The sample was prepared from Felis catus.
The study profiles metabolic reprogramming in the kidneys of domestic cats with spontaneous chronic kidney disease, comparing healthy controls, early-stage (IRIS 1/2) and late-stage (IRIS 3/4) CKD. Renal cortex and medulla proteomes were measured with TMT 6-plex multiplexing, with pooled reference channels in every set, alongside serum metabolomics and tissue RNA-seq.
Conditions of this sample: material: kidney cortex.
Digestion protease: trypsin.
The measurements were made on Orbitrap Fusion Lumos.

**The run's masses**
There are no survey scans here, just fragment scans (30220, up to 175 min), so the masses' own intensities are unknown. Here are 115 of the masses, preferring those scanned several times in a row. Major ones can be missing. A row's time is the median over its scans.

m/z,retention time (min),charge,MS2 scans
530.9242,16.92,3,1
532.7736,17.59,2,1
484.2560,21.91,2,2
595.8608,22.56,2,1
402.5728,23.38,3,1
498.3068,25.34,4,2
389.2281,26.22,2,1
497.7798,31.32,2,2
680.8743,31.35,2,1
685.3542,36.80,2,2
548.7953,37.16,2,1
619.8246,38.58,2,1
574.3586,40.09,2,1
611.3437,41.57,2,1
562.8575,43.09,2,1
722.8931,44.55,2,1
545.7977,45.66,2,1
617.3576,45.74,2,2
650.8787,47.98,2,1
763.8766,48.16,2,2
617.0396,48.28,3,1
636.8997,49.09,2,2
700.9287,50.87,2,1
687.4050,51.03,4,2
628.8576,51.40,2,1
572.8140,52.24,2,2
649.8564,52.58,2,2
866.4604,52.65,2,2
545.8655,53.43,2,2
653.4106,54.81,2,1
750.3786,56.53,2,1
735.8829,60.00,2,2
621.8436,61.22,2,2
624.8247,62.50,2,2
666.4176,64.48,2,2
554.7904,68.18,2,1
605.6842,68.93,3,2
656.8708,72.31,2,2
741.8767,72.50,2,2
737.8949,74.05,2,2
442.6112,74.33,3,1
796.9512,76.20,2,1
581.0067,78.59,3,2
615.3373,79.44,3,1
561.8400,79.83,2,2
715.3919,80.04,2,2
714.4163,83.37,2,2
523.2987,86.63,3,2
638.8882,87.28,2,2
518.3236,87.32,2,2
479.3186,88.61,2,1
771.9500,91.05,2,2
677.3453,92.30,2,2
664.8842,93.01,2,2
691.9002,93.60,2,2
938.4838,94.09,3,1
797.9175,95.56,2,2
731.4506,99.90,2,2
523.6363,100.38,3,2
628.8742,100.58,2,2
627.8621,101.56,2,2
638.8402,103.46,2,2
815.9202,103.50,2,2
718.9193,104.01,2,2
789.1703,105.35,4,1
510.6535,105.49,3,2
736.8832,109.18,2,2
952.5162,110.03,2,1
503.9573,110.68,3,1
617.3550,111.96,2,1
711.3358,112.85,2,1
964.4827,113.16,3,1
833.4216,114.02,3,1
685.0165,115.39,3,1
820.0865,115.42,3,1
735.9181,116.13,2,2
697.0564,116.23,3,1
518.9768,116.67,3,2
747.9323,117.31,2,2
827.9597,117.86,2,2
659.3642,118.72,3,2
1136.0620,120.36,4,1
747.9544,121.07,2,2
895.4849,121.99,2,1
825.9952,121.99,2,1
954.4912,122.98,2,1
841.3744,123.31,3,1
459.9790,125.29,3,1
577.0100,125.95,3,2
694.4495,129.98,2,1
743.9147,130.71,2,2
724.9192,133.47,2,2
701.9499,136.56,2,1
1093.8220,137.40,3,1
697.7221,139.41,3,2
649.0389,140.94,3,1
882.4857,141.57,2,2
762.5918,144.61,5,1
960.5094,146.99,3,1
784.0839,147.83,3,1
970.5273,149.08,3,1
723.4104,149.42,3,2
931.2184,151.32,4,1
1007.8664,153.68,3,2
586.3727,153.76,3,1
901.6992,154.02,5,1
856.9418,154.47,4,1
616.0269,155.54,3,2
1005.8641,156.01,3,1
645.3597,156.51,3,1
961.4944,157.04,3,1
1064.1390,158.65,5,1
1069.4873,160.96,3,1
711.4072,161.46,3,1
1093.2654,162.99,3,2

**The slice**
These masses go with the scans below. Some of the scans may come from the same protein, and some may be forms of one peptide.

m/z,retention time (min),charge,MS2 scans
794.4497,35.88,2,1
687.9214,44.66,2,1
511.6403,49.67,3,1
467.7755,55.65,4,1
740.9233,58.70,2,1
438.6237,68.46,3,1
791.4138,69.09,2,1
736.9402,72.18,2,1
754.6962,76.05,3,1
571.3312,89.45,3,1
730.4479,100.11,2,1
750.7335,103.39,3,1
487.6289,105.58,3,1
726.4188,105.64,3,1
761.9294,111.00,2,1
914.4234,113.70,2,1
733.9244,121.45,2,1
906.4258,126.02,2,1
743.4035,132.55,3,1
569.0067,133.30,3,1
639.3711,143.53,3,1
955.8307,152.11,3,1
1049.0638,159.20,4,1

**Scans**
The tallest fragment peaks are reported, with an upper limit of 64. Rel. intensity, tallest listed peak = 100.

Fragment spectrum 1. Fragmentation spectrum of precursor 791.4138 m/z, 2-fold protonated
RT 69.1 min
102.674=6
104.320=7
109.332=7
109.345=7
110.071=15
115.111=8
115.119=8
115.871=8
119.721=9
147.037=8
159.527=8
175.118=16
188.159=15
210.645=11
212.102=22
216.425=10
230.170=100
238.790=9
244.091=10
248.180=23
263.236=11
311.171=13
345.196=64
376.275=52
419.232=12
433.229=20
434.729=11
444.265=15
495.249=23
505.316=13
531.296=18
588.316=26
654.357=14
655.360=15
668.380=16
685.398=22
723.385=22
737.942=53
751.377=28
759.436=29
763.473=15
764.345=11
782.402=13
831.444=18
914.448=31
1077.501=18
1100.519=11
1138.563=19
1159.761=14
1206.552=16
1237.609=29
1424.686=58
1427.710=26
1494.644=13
Fragment matches: 376.275 (y(1)), 505.316 (y(2)), 668.380 (y(3)), 831.444 (y(4)), 1138.563 (y(7)), 1237.609 (y(8)), 345.196 (b(1)), 444.265 (b(2)), 531.296 (b(3)), 588.316 (b(4)), 751.377 (b(5)), 914.448 (b(6)), 1077.501 (b(7)), 1206.552 (b(8)), 723.385 (a(5)), 782.402 (prec-18^2), 230.170 (tag ion)
Sequence: (+229.16)-DVSGYYYEK(+229.16) (very strong, 99%)
Protein: Microtubule associated protein 1B (MAP1B, A0ABI7Y8G7)

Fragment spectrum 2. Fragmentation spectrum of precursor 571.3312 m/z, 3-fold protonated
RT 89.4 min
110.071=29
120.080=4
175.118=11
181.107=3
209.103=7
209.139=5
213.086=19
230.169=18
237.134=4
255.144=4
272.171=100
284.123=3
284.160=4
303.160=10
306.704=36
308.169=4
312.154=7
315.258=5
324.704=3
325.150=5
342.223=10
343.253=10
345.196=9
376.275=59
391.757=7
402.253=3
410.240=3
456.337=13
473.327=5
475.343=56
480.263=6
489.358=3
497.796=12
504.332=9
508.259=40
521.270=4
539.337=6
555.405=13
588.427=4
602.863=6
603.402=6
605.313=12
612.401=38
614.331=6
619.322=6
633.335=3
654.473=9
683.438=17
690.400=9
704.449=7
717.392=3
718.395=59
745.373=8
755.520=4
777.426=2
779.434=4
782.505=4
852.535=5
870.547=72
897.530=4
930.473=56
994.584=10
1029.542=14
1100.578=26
Fragment matches: 376.275 (y(1)), 475.343 (y(2)), 612.401 (y(3)), 306.704 (y(3)^2), 683.438 (y(4)), 342.223 (y(4)^2), 782.505 (y(5)), 391.757 (y(5)^2), 897.530 (y(6)), 994.584 (y(7)), 497.796 (y(7)^2), 602.863 (y(9)^2), 345.196 (b(1)), 508.259 (b(2)), 605.313 (b(3)), 718.395 (b(4)), 930.473 (b(6)), 1029.542 (b(7)), 1100.578 (b(8)), 619.322 (b(9)^2), 480.263 (a(2)), 690.400 (a(4)), 181.107 (int AH-28), 209.103 (int AH), 209.139 (int HV-28), 213.086 (int PD), 237.134 (int HV), 308.169 (int VAH), 312.154 (int PDV), 110.071 (immonium H), 230.169 (tag ion)
Sequence: (+229.16)-DYPLPDVAHVK(+229.16) (very strong, 99%)
Protein: Cytochrome c oxidase subunit 4 (COX4I1, A0ABI7WGZ5)
Likely interfering peptide: (+229.16)-LLVVTDPR, charge 2, m/z 571.36; its peaks: 175.118 (y(1)), 272.171 (y(2)), 456.337 (b(2)), 555.405 (b(3)), 654.473 (b(4)), 755.520 (b(5)), 870.547 (b(6))

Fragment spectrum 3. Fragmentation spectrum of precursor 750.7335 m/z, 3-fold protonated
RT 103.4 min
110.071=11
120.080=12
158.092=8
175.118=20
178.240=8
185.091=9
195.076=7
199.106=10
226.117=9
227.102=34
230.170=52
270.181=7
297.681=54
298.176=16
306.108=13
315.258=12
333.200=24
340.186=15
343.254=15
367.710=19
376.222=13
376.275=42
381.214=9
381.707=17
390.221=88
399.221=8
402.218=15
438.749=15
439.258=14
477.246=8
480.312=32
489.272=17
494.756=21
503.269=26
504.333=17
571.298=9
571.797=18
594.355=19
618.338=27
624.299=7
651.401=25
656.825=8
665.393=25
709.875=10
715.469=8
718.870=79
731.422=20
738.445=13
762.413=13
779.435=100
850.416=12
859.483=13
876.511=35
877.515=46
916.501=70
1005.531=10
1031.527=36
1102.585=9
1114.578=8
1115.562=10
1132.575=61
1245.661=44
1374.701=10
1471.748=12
Fragment matches: 175.118 (y(1)), 618.338 (y(5)), 731.422 (y(6)), 859.483 (y(7)), 916.501 (y(8)), 1031.527 (y(9)), 1132.575 (y(10)), 1245.661 (y(11)), 1374.701 (y(12)), 1471.748 (y(13)), 343.254 (b(1)), 480.312 (b(2)), 594.355 (b(3)), 297.681 (b(3)^2), 665.393 (b(4)), 333.200 (b(4)^2), 779.435 (b(5)), 390.221 (b(5)^2), 438.749 (b(6)^2), 1005.531 (b(7)), 503.269 (b(7)^2), 158.092 (y(1)-17), 402.218 (y(3)-17), 762.413 (b(5)-17), 381.214 (b(5)-18^2), 381.707 (b(5)-17^2), 494.756 (b(7)-17^2), 315.258 (a(1)), 199.106 (int PE-28), 227.102 (int PE), 340.186 (int PEL), 110.071 (immonium H), 230.170 (tag ion)
Sequence: (+229.16)-IHNANPELTDGQIQAMLR (very strong, 99%)
Protein: Acetyl-CoA carboxylase 1 (ACACA, A0ABI8ACI9)

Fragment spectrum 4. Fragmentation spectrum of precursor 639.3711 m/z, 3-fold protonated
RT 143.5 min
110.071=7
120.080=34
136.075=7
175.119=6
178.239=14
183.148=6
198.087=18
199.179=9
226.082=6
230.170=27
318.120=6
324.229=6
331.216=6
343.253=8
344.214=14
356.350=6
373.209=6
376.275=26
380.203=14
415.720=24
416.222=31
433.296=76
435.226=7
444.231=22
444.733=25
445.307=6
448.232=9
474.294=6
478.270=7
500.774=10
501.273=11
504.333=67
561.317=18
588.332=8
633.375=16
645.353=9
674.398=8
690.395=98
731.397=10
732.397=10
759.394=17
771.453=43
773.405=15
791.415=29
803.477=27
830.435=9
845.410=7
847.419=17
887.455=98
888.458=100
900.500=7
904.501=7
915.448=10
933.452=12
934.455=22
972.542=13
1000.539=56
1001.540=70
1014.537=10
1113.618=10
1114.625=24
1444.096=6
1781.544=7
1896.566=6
Fragment matches: 376.275 (y(1)), 433.296 (y(2)), 504.333 (y(3)), 633.375 (y(4)), 690.395 (y(5)), 803.477 (y(6)), 344.214 (b(1)), 588.332 (b(3)), 645.353 (b(4)), 759.394 (b(5)), 830.435 (b(6)), 887.455 (b(7)), 1000.539 (b(8)), 1113.618 (b(9)), 731.397 (a(5)), 972.542 (a(8)), 120.080 (immonium F), 230.170 (tag ion), 888.458 (b(7) isotope), 1001.540 (b(8) isotope)
Sequence: (+229.16)-NPFGNAGLLLGEAGK(+229.16) (very strong, 99%)
Protein: Very long-chain specific acyl-CoA dehydrogenase, mitochondrial (ACADVL, A0ABI7XMS7)

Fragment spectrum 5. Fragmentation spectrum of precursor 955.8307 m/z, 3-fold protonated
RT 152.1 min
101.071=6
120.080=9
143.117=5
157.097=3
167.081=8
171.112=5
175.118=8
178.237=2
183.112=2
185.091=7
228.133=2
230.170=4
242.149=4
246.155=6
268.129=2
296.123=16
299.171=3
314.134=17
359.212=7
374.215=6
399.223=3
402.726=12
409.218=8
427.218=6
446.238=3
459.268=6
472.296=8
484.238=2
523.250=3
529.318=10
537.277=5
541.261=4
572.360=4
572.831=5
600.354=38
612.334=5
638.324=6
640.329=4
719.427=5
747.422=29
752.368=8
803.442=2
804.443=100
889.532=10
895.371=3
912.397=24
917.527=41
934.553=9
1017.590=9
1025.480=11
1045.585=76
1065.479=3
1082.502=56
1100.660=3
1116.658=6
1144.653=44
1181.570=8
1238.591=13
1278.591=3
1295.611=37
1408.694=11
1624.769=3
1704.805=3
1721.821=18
Fragment matches: 175.118 (y(1)), 246.155 (y(2)), 409.218 (y(3)), 537.277 (y(4)), 638.324 (y(5)), 752.368 (y(6)), 912.397 (y(7)), 1025.480 (y(8)), 1082.502 (y(9)), 1181.570 (y(10)), 1238.591 (y(11)), 1295.611 (y(12)), 1408.694 (y(13)), 1624.769 (y(15)), 1721.821 (y(16)), 359.212 (b(1)), 472.296 (b(2)), 529.318 (b(3)), 600.354 (b(4)), 747.422 (b(5)), 804.443 (b(6)), 917.527 (b(7)), 1045.585 (b(8)), 1144.653 (b(9)), 895.371 (y(7)-17), 1065.479 (y(9)-17), 1278.591 (y(12)-17), 1704.805 (y(16)-17), 572.360 (a(4)), 719.427 (a(5)), 889.532 (a(7)), 1017.590 (a(8)), 1116.658 (a(9)), 143.117 (int LG-28), 157.097 (int GV), 167.081 (int PS-18), 171.112 (int LG), 185.091 (int PS), 228.133 (int QV), 242.149 (int LQ), 296.123 (int PSE-18), 299.171 (int GLQ), 314.134 (int PSE), 427.218 (int PSEL), 446.238 (int FGLQ), 484.238 (int PSELG), 541.261 (int PSELGG), 101.071 (immonium Q), 120.080 (immonium F), 230.170 (tag ion)
Sequence: (+229.16)-ELGAFGLQVPSELGGVGLC(+57.02)NTQYAR (very strong, 99%)
Protein: Very long-chain specific acyl-CoA dehydrogenase, mitochondrial (ACADVL, A0ABI7XMS7)

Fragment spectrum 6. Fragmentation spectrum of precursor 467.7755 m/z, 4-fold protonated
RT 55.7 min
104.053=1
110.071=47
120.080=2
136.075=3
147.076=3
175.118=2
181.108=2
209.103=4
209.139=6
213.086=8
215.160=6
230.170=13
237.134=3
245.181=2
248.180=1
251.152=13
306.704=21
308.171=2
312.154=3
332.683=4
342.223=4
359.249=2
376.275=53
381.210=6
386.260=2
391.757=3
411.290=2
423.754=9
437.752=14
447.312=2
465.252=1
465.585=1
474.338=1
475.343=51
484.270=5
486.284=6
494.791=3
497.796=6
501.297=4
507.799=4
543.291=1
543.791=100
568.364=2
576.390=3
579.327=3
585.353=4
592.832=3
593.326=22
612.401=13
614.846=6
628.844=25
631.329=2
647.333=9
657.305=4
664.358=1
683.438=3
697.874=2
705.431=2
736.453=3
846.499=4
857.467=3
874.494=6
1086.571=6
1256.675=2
Relative to scan 2, the neutral mass is about 156.10 Da heavier. Recurring here: that scan's y(1), y(2), y(3), y(3)^2, y(4), y(4)^2, y(5)^2 and y(7)^2. Moved by the same mass: scan 2's b(1) to 501.297 (b(2) here), b(2) to 664.358 (b(3) here), b(4) to 874.494 (b(5) here), b(6) to 1086.571 (b(7) here), b(8) to 1256.675 (b(9) here).
Fragment matches: 376.275 (y(1)), 475.343 (y(2)), 612.401 (y(3)), 306.704 (y(3)^2), 683.438 (y(4)), 342.223 (y(4)^2), 391.757 (y(5)^2), 497.796 (y(7)^2), 501.297 (b(2)), 251.152 (b(2)^2), 664.358 (b(3)), 332.683 (b(3)^2), 381.210 (b(4)^2), 874.494 (b(5)), 437.752 (b(5)^2), 1086.571 (b(7)), 543.791 (b(7)^2), 593.326 (b(8)^2), 1256.675 (b(9)), 628.844 (b(9)^2), 465.252 (b(10)^3), 359.249 (y(1)-17), 484.270 (b(2)-17), 647.333 (b(3)-17), 857.467 (b(5)-17), 846.499 (a(5)), 181.108 (int AH-28), 209.103 (int AH), 209.139 (int HV-28), 213.086 (int PD), 237.134 (int HV), 308.171 (int VAH), 312.154 (int PDV), 110.071 (immonium H), 136.075 (immonium Y), 230.170 (tag ion), 465.585 (b(10)^3 isotope)
Sequence: (+229.16)-RDYPLPDVAHVK(+229.16) (very strong, 99%)
Protein: Cytochrome c oxidase subunit 4 (COX4I1, A0ABI7WGZ5)

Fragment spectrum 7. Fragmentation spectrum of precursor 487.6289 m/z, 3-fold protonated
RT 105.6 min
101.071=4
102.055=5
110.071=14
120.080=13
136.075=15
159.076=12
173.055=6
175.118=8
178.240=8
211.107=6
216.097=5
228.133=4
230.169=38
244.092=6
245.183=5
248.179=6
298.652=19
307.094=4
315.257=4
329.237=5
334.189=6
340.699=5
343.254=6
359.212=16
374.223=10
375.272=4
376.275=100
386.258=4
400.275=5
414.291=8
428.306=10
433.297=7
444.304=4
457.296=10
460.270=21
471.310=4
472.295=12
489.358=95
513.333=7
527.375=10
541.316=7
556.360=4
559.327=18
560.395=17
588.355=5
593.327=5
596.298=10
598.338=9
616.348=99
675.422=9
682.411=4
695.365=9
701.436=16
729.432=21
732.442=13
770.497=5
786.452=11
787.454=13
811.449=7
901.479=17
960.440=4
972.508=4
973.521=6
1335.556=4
Fragment matches: 376.275 (y(1)), 489.358 (y(2)), 245.183 (y(2)^2), 560.395 (y(3)), 675.422 (y(4)), 732.442 (y(5)), 359.212 (b(1)), 472.295 (b(2)), 559.327 (b(3)), 616.348 (b(4)), 729.432 (b(5)), 786.452 (b(6)), 901.479 (b(7)), 541.316 (b(3)-18), 598.338 (b(4)-18), 444.304 (a(2)), 588.355 (a(4)), 701.436 (a(5)), 173.055 (int GN(+0.98)), 228.133 (int GLG), 244.092 (int GN(+0.98)A), 102.055 (immonium E), 230.169 (tag ion)
Sequence: (+229.16)-ELSGLGN(+0.98)ALK(+229.16) (very strong, 99%)
Protein: Very long-chain specific acyl-CoA dehydrogenase, mitochondrial (ACADVL, A0ABI7XMS7)

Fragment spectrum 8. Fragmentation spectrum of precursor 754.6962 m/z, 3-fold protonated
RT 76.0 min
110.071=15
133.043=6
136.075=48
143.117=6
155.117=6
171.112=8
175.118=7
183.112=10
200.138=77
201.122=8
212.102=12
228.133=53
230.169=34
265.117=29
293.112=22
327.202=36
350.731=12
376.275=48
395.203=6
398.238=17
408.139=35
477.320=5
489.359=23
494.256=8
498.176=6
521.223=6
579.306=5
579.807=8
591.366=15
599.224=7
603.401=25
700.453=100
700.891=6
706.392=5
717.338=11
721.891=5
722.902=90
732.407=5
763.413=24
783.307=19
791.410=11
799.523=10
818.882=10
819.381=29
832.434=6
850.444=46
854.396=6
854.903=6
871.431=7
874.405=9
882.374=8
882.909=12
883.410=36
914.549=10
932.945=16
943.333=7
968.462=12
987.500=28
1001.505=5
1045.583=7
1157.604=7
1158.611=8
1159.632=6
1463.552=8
Fragment matches: 376.275 (y(1)), 489.359 (y(2)), 603.401 (y(3)), 700.453 (y(4)), 350.731 (y(4)^2), 799.523 (y(5)), 914.549 (y(6)), 1045.583 (y(7)), 1159.632 (y(8)), 791.410 (y(12)^2), 871.431 (y(13)^2), 293.112 (b(2)), 408.139 (b(3)), 521.223 (b(4)), 1463.552 (b(12)), 265.117 (a(2)), 498.176 (int HNMD), 110.071 (immonium H), 133.043 (immonium C(cam)), 136.075 (immonium Y), 230.169 (tag ion)
Sequence: YEDIC(+57.02)PSTHNMDVPNIK(+229.16) (very strong, 99%)
Protein: Eukaryotic translation initiation factor 5A (EIF5A, A0ABI7XWN2)

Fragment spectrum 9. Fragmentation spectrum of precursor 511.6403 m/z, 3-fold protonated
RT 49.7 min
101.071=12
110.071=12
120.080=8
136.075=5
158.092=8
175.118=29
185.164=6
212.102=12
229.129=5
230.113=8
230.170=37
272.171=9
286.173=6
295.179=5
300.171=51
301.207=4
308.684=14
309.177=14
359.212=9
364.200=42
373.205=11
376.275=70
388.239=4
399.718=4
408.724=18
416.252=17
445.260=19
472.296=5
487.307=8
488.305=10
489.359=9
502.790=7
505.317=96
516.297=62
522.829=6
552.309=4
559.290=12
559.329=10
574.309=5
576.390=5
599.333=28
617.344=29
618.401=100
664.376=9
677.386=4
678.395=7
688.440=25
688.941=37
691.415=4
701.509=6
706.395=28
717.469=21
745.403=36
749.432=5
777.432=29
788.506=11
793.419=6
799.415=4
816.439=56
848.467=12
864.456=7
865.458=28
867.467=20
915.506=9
Fragment matches: 376.275 (y(1)), 505.317 (y(2)), 618.401 (y(3)), 717.469 (y(4)), 788.506 (y(5)), 301.207 (b(1)), 388.239 (b(2)), 445.260 (b(3)), 516.297 (b(4)), 617.344 (b(5)), 745.403 (b(6)), 816.439 (b(7)), 915.506 (b(8)), 487.307 (y(2)-18), 599.333 (b(5)-18), 799.415 (b(7)-17), 488.305 (a(4)), 212.102 (int TQ-18), 230.113 (int TQ), 101.071 (immonium Q), 230.170 (tag ion)
Sequence: (+229.16)-ASGATQAVLEK(+229.16) (very strong, 99%)
Protein: Very long-chain specific acyl-CoA dehydrogenase, mitochondrial (ACADVL, A0ABI7XMS7)

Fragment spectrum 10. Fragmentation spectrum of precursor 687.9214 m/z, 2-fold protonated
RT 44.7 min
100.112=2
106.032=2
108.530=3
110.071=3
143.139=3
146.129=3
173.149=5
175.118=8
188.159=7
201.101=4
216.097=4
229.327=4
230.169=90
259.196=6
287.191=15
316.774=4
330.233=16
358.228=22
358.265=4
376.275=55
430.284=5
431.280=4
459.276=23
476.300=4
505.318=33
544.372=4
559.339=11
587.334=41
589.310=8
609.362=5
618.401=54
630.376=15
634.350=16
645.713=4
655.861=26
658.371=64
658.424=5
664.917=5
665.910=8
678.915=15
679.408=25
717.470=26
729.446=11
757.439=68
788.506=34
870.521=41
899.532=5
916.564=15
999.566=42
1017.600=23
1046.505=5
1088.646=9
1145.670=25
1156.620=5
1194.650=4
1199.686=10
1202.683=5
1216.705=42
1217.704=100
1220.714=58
Relative to scan 9, this peptide measures about 158.07 Da lighter. The peaks in common include that scan's y(1), y(2), y(3), y(4) and y(5). Moved by the same mass: that scan's b(3) to 287.191 (b(1) here), b(4) to 358.228 (b(2) here), b(5) to 459.276 (b(3) here), b(6) to 587.334 (b(4) here), b(7) to 658.371 (b(5) here).
Fragment matches: 376.275 (y(1)), 505.318 (y(2)), 618.401 (y(3)), 717.470 (y(4)), 788.506 (y(5)), 916.564 (y(6)), 1088.646 (y(8)), 287.191 (b(1)), 358.228 (b(2)), 459.276 (b(3)), 587.334 (b(4)), 658.371 (b(5)), 757.439 (b(6)), 870.521 (b(7)), 999.566 (b(8)), 358.265 (y(1)-18), 899.532 (y(6)-17), 259.196 (a(1)), 330.233 (a(2)), 431.280 (a(3)), 559.339 (a(4)), 630.376 (a(5)), 729.446 (a(6)), 678.915 (prec-18^2), 679.408 (prec-17^2), 230.169 (tag ion)
Sequence: (+229.16)-GATQAVLEK(+229.16) (very strong, 99%)
Protein: Very long-chain specific acyl-CoA dehydrogenase, mitochondrial (ACADVL, A0ABI7XMS7)

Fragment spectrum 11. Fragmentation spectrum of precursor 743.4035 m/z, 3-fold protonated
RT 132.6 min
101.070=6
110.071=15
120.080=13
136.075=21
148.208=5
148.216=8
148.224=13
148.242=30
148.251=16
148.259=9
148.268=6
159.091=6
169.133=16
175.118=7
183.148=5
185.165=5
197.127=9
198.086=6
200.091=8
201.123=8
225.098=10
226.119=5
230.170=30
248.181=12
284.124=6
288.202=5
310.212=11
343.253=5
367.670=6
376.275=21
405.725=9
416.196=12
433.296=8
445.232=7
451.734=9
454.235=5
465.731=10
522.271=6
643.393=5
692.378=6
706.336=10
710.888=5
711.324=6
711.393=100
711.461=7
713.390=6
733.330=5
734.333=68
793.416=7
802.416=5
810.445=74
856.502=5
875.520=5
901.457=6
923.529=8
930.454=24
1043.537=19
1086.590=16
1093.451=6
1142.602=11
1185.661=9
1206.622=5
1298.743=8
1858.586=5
Fragment matches: 175.118 (y(1)), 288.202 (y(2)), 713.390 (y(6)), 810.445 (y(7)), 405.725 (y(7)^2), 923.529 (y(8)), 1086.590 (y(9)), 1185.661 (y(10)), 1298.743 (y(11)), 734.333 (b(4)), 930.454 (b(6)), 1043.537 (b(7)), 1142.602 (b(8)), 793.416 (y(7)-17), 706.336 (a(4)), 310.212 (int PVL), 101.070 (immonium Q), 136.075 (immonium Y), 230.170 (tag ion)
Sequence: (+229.16)-EC(+57.02)SQPVLVYIPPQAELR (very strong, 99%)
Protein: Acetyl-CoA carboxylase 1 (ACACA, A0ABI8ACI9)

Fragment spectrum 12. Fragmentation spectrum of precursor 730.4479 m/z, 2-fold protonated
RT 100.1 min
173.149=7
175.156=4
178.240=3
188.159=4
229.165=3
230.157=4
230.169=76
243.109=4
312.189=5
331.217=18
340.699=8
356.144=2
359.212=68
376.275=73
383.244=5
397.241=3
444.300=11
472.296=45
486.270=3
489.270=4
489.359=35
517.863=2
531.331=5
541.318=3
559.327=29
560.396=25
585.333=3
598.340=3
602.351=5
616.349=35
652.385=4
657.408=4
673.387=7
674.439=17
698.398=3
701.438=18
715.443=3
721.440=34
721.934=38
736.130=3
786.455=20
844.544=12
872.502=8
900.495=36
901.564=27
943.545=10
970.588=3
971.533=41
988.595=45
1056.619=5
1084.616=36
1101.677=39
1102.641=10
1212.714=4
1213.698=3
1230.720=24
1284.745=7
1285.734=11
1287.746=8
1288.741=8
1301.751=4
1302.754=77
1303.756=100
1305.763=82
Against scan 7, this peptide measures about 0.98 Da lighter. Shared peaks include that scan's b(1), b(2), b(3), b(4), b(6), y(1), y(2) and y(3). Moved by the same mass: scan 7's b(7) to 900.495, y(4) to 674.439.
Fragment matches: 376.275 (y(1)), 489.359 (y(2)), 560.396 (y(3)), 674.439 (y(4)), 844.544 (y(6)), 901.564 (y(7)), 988.595 (y(8)), 1101.677 (y(9)), 359.212 (b(1)), 472.296 (b(2)), 559.327 (b(3)), 616.349 (b(4)), 786.455 (b(6)), 900.495 (b(7)), 971.533 (b(8)), 1084.616 (b(9)), 657.408 (y(4)-17), 970.588 (y(8)-18), 541.318 (b(3)-18), 598.340 (b(4)-18), 331.217 (a(1)), 444.300 (a(2)), 531.331 (a(3)), 872.502 (a(7)), 943.545 (a(8)), 1056.619 (a(9)), 721.440 (prec-18^2), 721.934 (prec-17^2), 243.109 (int GNA), 230.169 (tag ion)
Sequence: (+229.16)-ELSGLGNALK(+229.16) (very strong, 99%)
Protein: Very long-chain specific acyl-CoA dehydrogenase, mitochondrial (ACADVL, A0ABI7XMS7)

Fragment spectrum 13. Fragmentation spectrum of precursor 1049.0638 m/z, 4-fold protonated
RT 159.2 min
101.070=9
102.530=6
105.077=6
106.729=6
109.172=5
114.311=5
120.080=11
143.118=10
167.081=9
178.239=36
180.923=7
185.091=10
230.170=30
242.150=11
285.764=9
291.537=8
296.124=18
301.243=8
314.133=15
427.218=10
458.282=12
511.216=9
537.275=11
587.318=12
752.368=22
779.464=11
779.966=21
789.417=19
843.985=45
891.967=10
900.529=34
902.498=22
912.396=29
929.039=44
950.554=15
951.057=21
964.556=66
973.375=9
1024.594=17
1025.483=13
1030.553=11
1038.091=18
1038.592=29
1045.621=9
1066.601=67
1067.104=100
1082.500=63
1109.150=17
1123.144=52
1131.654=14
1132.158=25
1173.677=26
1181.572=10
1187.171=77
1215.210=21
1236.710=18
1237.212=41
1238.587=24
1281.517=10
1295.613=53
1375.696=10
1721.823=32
Compared with scan 5, this peptide measures about 1327.76 Da heavier. The peaks in common include scan 5's y(6), y(7), y(8), y(9), y(10), y(11), y(12) and y(16).
Fragment matches: 537.275 (y(4)), 752.368 (y(6)), 912.396 (y(7)), 1025.483 (y(8)), 1082.500 (y(9)), 1181.572 (y(10)), 1238.587 (y(11)), 1295.613 (y(12)), 1721.823 (y(16)), 458.282 (b(2)), 587.318 (b(3)), 789.417 (b(5)), 902.498 (b(6)), 1030.553 (b(7)), 779.464 (b(10)^2), 843.985 (b(11)^2), 900.529 (b(12)^2), 929.039 (b(13)^2), 964.556 (b(14)^2), 1038.091 (b(15)^2), 1066.601 (b(16)^2), 1123.144 (b(17)^2), 1187.171 (b(18)^2), 1236.710 (b(19)^2), 301.243 (a(1)), 167.081 (int PS-18), 185.091 (int PS), 242.150 (int IQ), 296.124 (int PSE-18), 314.133 (int PSE), 427.218 (int PSEL), 101.070 (immonium Q), 120.080 (immonium F), 230.170 (tag ion), 779.966 (b(10)^2 isotope), 1038.592 (b(15)^2 isotope), 1067.104 (b(16)^2 isotope), 1237.212 (b(19)^2 isotope)
Sequence: (+229.16)-VEETTIQGLK(+229.16)ELGAFGLQVPSELGGVGLC(+57.02)NTQYAR (very strong, 99%)
Protein: Very long-chain specific acyl-CoA dehydrogenase, mitochondrial (ACADVL, A0ABI7XMS7)

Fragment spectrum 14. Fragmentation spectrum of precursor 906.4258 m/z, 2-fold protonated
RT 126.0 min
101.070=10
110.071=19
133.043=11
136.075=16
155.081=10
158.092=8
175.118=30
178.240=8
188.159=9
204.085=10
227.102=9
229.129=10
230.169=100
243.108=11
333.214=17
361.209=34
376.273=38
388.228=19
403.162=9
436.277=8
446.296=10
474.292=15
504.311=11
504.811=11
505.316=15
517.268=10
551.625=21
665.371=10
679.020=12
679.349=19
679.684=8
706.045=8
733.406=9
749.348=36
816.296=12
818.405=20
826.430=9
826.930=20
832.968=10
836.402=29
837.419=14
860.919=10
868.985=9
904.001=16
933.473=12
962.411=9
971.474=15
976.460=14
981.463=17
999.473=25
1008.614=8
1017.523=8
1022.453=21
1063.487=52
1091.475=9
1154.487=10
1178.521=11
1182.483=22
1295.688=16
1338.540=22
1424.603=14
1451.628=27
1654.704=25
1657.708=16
Fragment matches: 175.118 (y(1)), 388.228 (y(4)), 517.268 (y(5)), 976.460 (y(8)), 1063.487 (y(9)), 1178.521 (y(10)), 1338.540 (y(11)), 1451.628 (y(12)), 361.209 (b(1)), 474.292 (b(2)), 749.348 (b(4)), 1022.453 (b(6)), 1182.483 (b(7)), 1424.603 (b(9)), 158.092 (y(1)-17), 229.129 (y(2)-17), 333.214 (a(1)), 446.296 (a(2)), 1154.487 (a(7)), 403.162 (int C(+57.02)IE), 133.043 (immonium C(cam)), 230.169 (tag ion)
Sequence: (+229.16)-MLC(+57.02)DSWC(+57.02)IEAAAR (very strong, 99%)
Protein: Very long-chain specific acyl-CoA dehydrogenase, mitochondrial (ACADVL, A0ABI7XMS7)

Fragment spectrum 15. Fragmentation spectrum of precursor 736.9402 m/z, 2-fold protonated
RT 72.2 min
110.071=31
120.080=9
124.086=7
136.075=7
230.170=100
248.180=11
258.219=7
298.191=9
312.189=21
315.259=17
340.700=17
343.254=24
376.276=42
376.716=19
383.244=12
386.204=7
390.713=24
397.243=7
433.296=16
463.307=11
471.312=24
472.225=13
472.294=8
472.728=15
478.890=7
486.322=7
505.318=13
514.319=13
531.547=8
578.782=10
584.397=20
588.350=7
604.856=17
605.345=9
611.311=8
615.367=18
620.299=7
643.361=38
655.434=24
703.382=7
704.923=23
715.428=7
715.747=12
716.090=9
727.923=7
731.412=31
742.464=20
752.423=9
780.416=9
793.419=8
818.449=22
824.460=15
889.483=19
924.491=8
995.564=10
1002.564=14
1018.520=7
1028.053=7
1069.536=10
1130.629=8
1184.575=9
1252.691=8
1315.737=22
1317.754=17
Fragment matches: 376.276 (y(1)), 505.318 (y(2)), 731.412 (y(4)), 818.449 (y(5)), 889.483 (y(6)), 1002.564 (y(7)), 1130.629 (y(8)), 343.254 (b(1)), 471.312 (b(2)), 584.397 (b(3)), 655.434 (b(4)), 742.464 (b(5)), 315.259 (a(1)), 230.170 (tag ion)
Sequence: (+229.16)-LQLASPEEK(+229.16) (very strong, 99%)
Protein: PCI domain-containing protein 2 (PCID2, A0ABI8A9M3)

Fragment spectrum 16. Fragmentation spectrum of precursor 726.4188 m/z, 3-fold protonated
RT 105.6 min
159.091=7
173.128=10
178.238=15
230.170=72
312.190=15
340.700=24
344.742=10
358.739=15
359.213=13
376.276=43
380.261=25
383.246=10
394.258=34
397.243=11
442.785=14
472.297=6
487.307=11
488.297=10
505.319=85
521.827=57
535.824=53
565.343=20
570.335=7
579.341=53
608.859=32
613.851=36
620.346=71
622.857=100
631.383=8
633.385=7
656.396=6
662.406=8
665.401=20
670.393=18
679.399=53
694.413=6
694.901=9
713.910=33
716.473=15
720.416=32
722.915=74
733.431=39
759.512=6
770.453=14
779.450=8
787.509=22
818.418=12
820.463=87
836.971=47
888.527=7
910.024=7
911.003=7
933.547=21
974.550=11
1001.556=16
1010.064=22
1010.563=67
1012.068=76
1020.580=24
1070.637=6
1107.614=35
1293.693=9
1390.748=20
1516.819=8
Fragment matches: 376.276 (y(1)), 505.319 (y(2)), 620.346 (y(3)), 733.431 (y(4)), 820.463 (y(5)), 933.547 (y(6)), 1020.580 (y(7)), 1107.614 (y(8)), 1293.693 (y(9)), 1390.748 (y(10)), 910.024 (y(12)^2), 359.213 (b(1)), 716.473 (b(2)), 358.739 (b(2)^2), 787.509 (b(3)), 394.258 (b(3)^2), 442.785 (b(4)^2), 1070.637 (b(5)), 535.824 (b(5)^2), 579.341 (b(6)^2), 622.857 (b(7)^2), 679.399 (b(8)^2), 722.915 (b(9)^2), 779.450 (b(10)^2), 836.971 (b(11)^2), 487.307 (y(2)-18), 488.297 (y(2)-17), 570.335 (b(6)-18^2), 613.851 (b(7)-18^2), 670.393 (b(8)-18^2), 713.910 (b(9)-18^2), 770.453 (b(10)-18^2), 759.512 (a(3)), 720.416 (prec-18^3), 159.091 (immonium W), 230.170 (tag ion)
Sequence: (+229.16)-EK(+229.16)APWSSLSIDEK(+229.16) (very strong, 99%)
Protein: Cytochrome c oxidase subunit 4 (COX4I1, A0ABI7WGZ5)

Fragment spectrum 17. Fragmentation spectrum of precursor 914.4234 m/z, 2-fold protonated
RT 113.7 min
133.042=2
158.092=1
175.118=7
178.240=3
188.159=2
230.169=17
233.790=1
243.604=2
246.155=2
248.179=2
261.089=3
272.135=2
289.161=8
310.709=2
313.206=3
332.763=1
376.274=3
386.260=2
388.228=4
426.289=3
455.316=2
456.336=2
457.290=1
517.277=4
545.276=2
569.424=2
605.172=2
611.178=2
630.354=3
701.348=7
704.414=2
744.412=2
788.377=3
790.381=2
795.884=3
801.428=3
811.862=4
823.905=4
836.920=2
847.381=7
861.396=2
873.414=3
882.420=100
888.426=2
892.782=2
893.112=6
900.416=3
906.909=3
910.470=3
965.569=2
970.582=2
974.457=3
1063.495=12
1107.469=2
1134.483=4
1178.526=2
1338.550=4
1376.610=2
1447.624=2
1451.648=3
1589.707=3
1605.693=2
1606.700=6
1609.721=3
Compared with scan 14, this peptide measures about 16.00 Da heavier. The peaks in common include scan 14's y(1), y(4), y(5), y(9), y(10), y(11) and y(12).
Fragment matches: 175.118 (y(1)), 246.155 (y(2)), 388.228 (y(4)), 517.277 (y(5)), 630.354 (y(6)), 790.381 (y(7)), 1063.495 (y(9)), 1178.526 (y(10)), 1338.550 (y(11)), 1451.648 (y(12)), 158.092 (y(1)-17), 426.289 (b(2)-64), 701.348 (b(4)-64), 788.377 (b(5)-64), 974.457 (b(6)-64), 1134.483 (b(7)-64), 1376.610 (b(9)-64), 882.420 (prec-64^2), 133.042 (immonium C(cam)), 230.169 (tag ion)
Sequence: (+229.16)-M(+15.99)LC(+57.02)DSWC(+57.02)IEAAAR (strong, 90%)
Protein: Very long-chain specific acyl-CoA dehydrogenase, mitochondrial (ACADVL, A0ABI7XMS7)

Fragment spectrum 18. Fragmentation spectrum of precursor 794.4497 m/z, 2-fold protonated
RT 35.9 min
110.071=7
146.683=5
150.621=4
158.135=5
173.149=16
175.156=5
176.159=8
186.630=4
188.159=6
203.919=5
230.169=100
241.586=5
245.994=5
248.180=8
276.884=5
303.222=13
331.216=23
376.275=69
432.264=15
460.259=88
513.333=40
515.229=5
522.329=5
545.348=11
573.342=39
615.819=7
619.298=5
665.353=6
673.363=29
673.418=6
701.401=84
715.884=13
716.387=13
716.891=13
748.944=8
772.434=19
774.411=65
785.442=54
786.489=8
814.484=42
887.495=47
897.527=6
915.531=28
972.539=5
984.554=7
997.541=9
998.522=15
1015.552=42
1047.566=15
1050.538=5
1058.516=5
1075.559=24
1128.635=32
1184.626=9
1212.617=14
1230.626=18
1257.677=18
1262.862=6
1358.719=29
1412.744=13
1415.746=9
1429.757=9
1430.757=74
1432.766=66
Fragment matches: 376.275 (y(1)), 513.333 (y(2)), 673.363 (y(3)), 774.411 (y(4)), 887.495 (y(5)), 1015.552 (y(6)), 1128.635 (y(7)), 1257.677 (y(8)), 331.216 (b(1)), 460.259 (b(2)), 573.342 (b(3)), 701.401 (b(4)), 814.484 (b(5)), 915.531 (b(6)), 1075.559 (b(7)), 1212.617 (b(8)), 997.541 (y(6)-18), 998.522 (y(6)-17), 897.527 (b(6)-18), 303.222 (a(1)), 432.264 (a(2)), 545.348 (a(3)), 786.489 (a(5)), 1047.566 (a(7)), 1184.626 (a(8)), 785.442 (prec-18^2), 110.071 (immonium H), 230.169 (tag ion)
Sequence: (+229.16)-TEIQLTC(+57.02)HK(+229.16) (very strong, 99%)
Protein: Synaptophysin like 1 (SYPL1, A0ABI7XC66)

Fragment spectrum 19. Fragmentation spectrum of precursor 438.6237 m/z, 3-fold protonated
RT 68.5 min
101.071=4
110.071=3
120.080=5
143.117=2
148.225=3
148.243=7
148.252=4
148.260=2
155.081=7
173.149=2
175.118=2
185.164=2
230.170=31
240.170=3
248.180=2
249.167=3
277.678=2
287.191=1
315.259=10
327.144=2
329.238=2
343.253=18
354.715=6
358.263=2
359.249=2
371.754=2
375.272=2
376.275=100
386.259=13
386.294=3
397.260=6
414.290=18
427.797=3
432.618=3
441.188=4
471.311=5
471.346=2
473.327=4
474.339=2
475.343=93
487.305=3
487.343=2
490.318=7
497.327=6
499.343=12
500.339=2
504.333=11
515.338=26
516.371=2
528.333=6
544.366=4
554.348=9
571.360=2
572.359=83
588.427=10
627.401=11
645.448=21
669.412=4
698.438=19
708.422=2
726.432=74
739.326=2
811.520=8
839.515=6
Fragment matches: 376.275 (y(1)), 475.343 (y(2)), 588.427 (y(3)), 645.448 (y(4)), 371.754 (y(5)^2), 343.253 (b(1)), 414.290 (b(2)), 515.338 (b(3)), 572.359 (b(4)), 669.412 (b(5)), 726.432 (b(6)), 839.515 (b(7)), 358.263 (y(1)-18), 359.249 (y(1)-17), 497.327 (b(3)-18), 554.348 (b(4)-18), 708.422 (b(6)-18), 315.259 (a(1)), 386.294 (a(2)), 487.343 (a(3)), 544.366 (a(4)), 698.438 (a(6)), 811.520 (a(7)), 432.618 (prec-18^3), 155.081 (int GP), 230.170 (tag ion)
Sequence: (+229.16)-IATGPGIVK(+229.16) (very strong, 99%)
Protein: Synaptophysin like 1 (SYPL1, A0ABI7XC66)

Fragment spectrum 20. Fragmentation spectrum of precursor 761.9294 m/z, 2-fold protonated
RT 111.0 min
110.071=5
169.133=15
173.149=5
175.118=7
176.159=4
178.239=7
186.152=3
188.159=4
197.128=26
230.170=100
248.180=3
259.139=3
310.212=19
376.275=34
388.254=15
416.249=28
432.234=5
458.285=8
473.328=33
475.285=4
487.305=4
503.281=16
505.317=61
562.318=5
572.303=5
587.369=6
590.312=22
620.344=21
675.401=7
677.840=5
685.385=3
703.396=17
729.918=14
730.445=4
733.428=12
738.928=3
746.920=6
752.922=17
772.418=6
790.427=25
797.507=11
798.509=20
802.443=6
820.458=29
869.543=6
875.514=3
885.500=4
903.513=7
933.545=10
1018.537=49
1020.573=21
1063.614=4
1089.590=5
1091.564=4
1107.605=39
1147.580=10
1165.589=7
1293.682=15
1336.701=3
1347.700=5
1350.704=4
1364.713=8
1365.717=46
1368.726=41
Against scan 16, the neutral mass is about 654.39 Da lighter. The peaks in common include that scan's y(1), y(2), y(3), y(4), y(5), y(6), y(7) and y(8). Shifted by that mass: that scan's b(5) to 416.249 (b(1) here).
Fragment matches: 376.275 (y(1)), 505.317 (y(2)), 620.344 (y(3)), 733.428 (y(4)), 820.458 (y(5)), 933.545 (y(6)), 1020.573 (y(7)), 1107.605 (y(8)), 416.249 (b(1)), 503.281 (b(2)), 590.312 (b(3)), 703.396 (b(4)), 790.427 (b(5)), 903.513 (b(6)), 1018.537 (b(7)), 1147.580 (b(8)), 487.305 (y(2)-18), 802.443 (y(5)-18), 1089.590 (y(8)-18), 572.303 (b(3)-18), 685.385 (b(4)-18), 772.418 (b(5)-18), 885.500 (b(6)-18), 388.254 (a(1)), 475.285 (a(2)), 562.318 (a(3)), 675.401 (a(4)), 875.514 (a(6)), 752.922 (prec-18^2), 230.170 (tag ion)
Sequence: (+229.16)-WSSLSIDEK(+229.16) (very strong, 99%)
Protein: Cytochrome c oxidase subunit 4 (COX4I1, A0ABI7WGZ5)

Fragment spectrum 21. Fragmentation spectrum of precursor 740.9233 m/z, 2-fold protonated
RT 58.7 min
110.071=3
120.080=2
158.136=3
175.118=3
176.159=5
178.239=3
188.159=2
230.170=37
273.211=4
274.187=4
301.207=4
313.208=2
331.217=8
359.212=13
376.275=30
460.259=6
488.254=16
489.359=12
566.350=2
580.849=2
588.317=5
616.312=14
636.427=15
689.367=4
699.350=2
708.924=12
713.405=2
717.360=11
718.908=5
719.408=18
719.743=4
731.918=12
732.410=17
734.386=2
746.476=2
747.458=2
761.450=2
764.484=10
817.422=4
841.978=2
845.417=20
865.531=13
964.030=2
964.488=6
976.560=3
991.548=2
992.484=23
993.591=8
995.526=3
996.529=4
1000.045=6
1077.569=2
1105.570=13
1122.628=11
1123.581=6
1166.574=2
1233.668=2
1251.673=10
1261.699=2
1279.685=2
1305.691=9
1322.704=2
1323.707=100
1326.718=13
Fragment matches: 376.275 (y(1)), 489.359 (y(2)), 636.427 (y(3)), 764.484 (y(4)), 865.531 (y(5)), 993.591 (y(6)), 1122.628 (y(7)), 359.212 (b(1)), 488.254 (b(2)), 616.312 (b(3)), 717.360 (b(4)), 845.417 (b(5)), 992.484 (b(6)), 1105.570 (b(7)), 746.476 (y(4)-18), 747.458 (y(4)-17), 976.560 (y(6)-17), 699.350 (b(4)-18), 331.217 (a(1)), 460.259 (a(2)), 588.317 (a(3)), 689.367 (a(4)), 817.422 (a(5)), 964.488 (a(6)), 1077.569 (a(7)), 731.918 (prec-18^2), 732.410 (prec-17^2), 120.080 (immonium F), 230.170 (tag ion)
Sequence: (+229.16)-EEQTQFLK(+229.16) (very strong, 99%)
Protein: Very long-chain specific acyl-CoA dehydrogenase, mitochondrial (ACADVL, A0ABI7XMS7)

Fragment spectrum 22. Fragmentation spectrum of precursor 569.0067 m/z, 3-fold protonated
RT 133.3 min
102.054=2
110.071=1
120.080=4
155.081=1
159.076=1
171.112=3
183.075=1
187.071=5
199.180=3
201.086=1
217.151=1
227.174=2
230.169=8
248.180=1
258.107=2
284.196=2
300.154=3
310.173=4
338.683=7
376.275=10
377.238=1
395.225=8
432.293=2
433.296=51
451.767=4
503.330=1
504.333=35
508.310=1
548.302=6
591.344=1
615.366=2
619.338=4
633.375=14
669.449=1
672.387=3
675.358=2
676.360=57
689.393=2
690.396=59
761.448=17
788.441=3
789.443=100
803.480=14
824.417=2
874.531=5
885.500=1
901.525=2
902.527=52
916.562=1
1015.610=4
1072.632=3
Relative to scan 4, this peptide measures about 211.09 Da lighter. The peaks in common include scan 4's y(1), y(2), y(3), y(4), y(5) and y(6). Shifted by that mass: that scan's b(3) to 377.238 (b(1) here), b(5) to 548.302 (b(3) here), b(6) to 619.338 (b(4) here), b(7) to 676.360 (b(5) here), b(8) to 789.443 (b(6) here).
Fragment matches: 376.275 (y(1)), 433.296 (y(2)), 217.151 (y(2)^2), 504.333 (y(3)), 633.375 (y(4)), 690.396 (y(5)), 803.480 (y(6)), 916.562 (y(7)), 377.238 (b(1)), 548.302 (b(3)), 619.338 (b(4)), 676.360 (b(5)), 789.443 (b(6)), 902.527 (b(7)), 1015.610 (b(8)), 1072.632 (b(9)), 615.366 (y(4)-18), 672.387 (y(5)-18), 885.500 (b(7)-17), 591.344 (a(4)), 761.448 (a(6)), 874.531 (a(7)), 159.076 (int GE-28), 171.112 (int GL), 183.075 (int EA-18), 187.071 (int GE), 199.180 (int LL-28), 201.086 (int EA), 227.174 (int LL), 258.107 (int GEA), 284.196 (int GLL), 300.154 (int LGE), 102.054 (immonium E), 120.080 (immonium F), 230.169 (tag ion)
Sequence: (+229.16)-FGNAGLLLGEAGK(+229.16) (very strong, 99%)
Protein: Very long-chain specific acyl-CoA dehydrogenase, mitochondrial (ACADVL, A0ABI7XMS7)

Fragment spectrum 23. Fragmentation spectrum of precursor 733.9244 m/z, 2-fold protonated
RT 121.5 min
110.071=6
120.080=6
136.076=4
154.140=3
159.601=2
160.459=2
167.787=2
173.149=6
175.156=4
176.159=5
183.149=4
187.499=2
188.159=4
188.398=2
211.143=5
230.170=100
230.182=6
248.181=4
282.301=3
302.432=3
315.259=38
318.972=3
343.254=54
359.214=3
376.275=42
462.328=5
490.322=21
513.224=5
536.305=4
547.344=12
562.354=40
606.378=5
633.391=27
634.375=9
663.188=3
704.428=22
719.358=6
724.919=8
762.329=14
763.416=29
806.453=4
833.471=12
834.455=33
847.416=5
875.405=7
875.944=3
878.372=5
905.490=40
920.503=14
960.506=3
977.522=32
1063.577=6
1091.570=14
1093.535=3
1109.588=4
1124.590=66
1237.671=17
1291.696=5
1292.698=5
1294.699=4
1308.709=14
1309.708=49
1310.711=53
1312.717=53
Fragment matches: 376.275 (y(1)), 562.354 (y(2)), 633.391 (y(3)), 704.428 (y(4)), 833.471 (y(5)), 920.503 (y(6)), 977.522 (y(7)), 1124.590 (y(8)), 343.254 (b(1)), 490.322 (b(2)), 547.344 (b(3)), 634.375 (b(4)), 763.416 (b(5)), 834.455 (b(6)), 905.490 (b(7)), 1091.570 (b(8)), 315.259 (a(1)), 462.328 (a(2)), 606.378 (a(4)), 1063.577 (a(8)), 724.919 (prec-18^2), 120.080 (immonium F), 230.170 (tag ion)
Sequence: (+229.16)-IFGSEAAWK(+229.16) (very strong, 99%)
Protein: Very long-chain specific acyl-CoA dehydrogenase, mitochondrial (ACADVL, A0ABI7XMS7)

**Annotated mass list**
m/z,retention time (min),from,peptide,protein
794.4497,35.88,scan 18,(+229.16)-TEIQLTC(+57.02)HK(+229.16),SYPL1
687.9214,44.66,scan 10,(+229.16)-GATQAVLEK(+229.16),ACADVL
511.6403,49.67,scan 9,(+229.16)-ASGATQAVLEK(+229.16),ACADVL
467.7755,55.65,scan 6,(+229.16)-RDYPLPDVAHVK(+229.16),COX4I1
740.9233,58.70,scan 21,(+229.16)-EEQTQFLK(+229.16),ACADVL
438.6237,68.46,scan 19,(+229.16)-IATGPGIVK(+229.16),SYPL1
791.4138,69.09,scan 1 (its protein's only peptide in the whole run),(+229.16)-DVSGYYYEK(+229.16),MAP1B (rests on one peptide)
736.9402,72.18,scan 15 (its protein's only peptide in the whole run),(+229.16)-LQLASPEEK(+229.16),PCID2 (rests on one peptide)
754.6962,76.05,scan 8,YEDIC(+57.02)PSTHNMDVPNIK(+229.16),EIF5A
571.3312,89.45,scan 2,(+229.16)-DYPLPDVAHVK(+229.16),COX4I1
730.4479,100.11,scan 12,(+229.16)-ELSGLGNALK(+229.16),ACADVL
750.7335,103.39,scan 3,(+229.16)-IHNANPELTDGQIQAMLR,ACACA
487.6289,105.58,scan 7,(+229.16)-ELSGLGN(+0.98)ALK(+229.16),ACADVL
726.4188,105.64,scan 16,(+229.16)-EK(+229.16)APWSSLSIDEK(+229.16),COX4I1
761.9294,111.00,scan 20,(+229.16)-WSSLSIDEK(+229.16),COX4I1
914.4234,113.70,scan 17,(+229.16)-M(+15.99)LC(+57.02)DSWC(+57.02)IEAAAR,ACADVL
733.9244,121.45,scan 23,(+229.16)-IFGSEAAWK(+229.16),ACADVL
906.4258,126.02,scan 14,(+229.16)-MLC(+57.02)DSWC(+57.02)IEAAAR,ACADVL
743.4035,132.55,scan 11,(+229.16)-EC(+57.02)SQPVLVYIPPQAELR,ACACA
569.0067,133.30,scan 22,(+229.16)-FGNAGLLLGEAGK(+229.16),ACADVL
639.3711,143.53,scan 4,(+229.16)-NPFGNAGLLLGEAGK(+229.16),ACADVL
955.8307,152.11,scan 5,(+229.16)-ELGAFGLQVPSELGGVGLC(+57.02)NTQYAR,ACADVL
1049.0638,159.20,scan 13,(+229.16)-VEETTIQGLK(+229.16)ELGAFGLQVPSELGGVGLC(+57.02)NTQYAR,ACADVL

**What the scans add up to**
- Scans 2, 6, 16 and 20: 4 peptides of Cytochrome c oxidase subunit 4 (COX4I1, A0ABI7WGZ5). These scans cover residues 51-62 and 75-87 of its 178 residues.
- Scans 3 and 11: 2 peptides of Acetyl-CoA carboxylase 1 (ACACA, A0ABI8ACI9). These scans cover residues 2112-2128 and 2271-2288 of its 2385 residues.
- Scans 4, 5, 7, 9, 10, 12, 13, 14, 17, 21, 22 and 23: 10 peptides of Very long-chain specific acyl-CoA dehydrogenase, mitochondrial (ACADVL, A0ABI7XMS7). These scans cover residues 41-51, 96-103, 128-162, 420-428, 483-507 and 601-613 of its 655 residues.
- Scans 18 and 19: 2 peptides of Synaptophysin like 1 (SYPL1, A0ABI7XC66). These scans cover residues 142-150 and 263-271 of its 341 residues.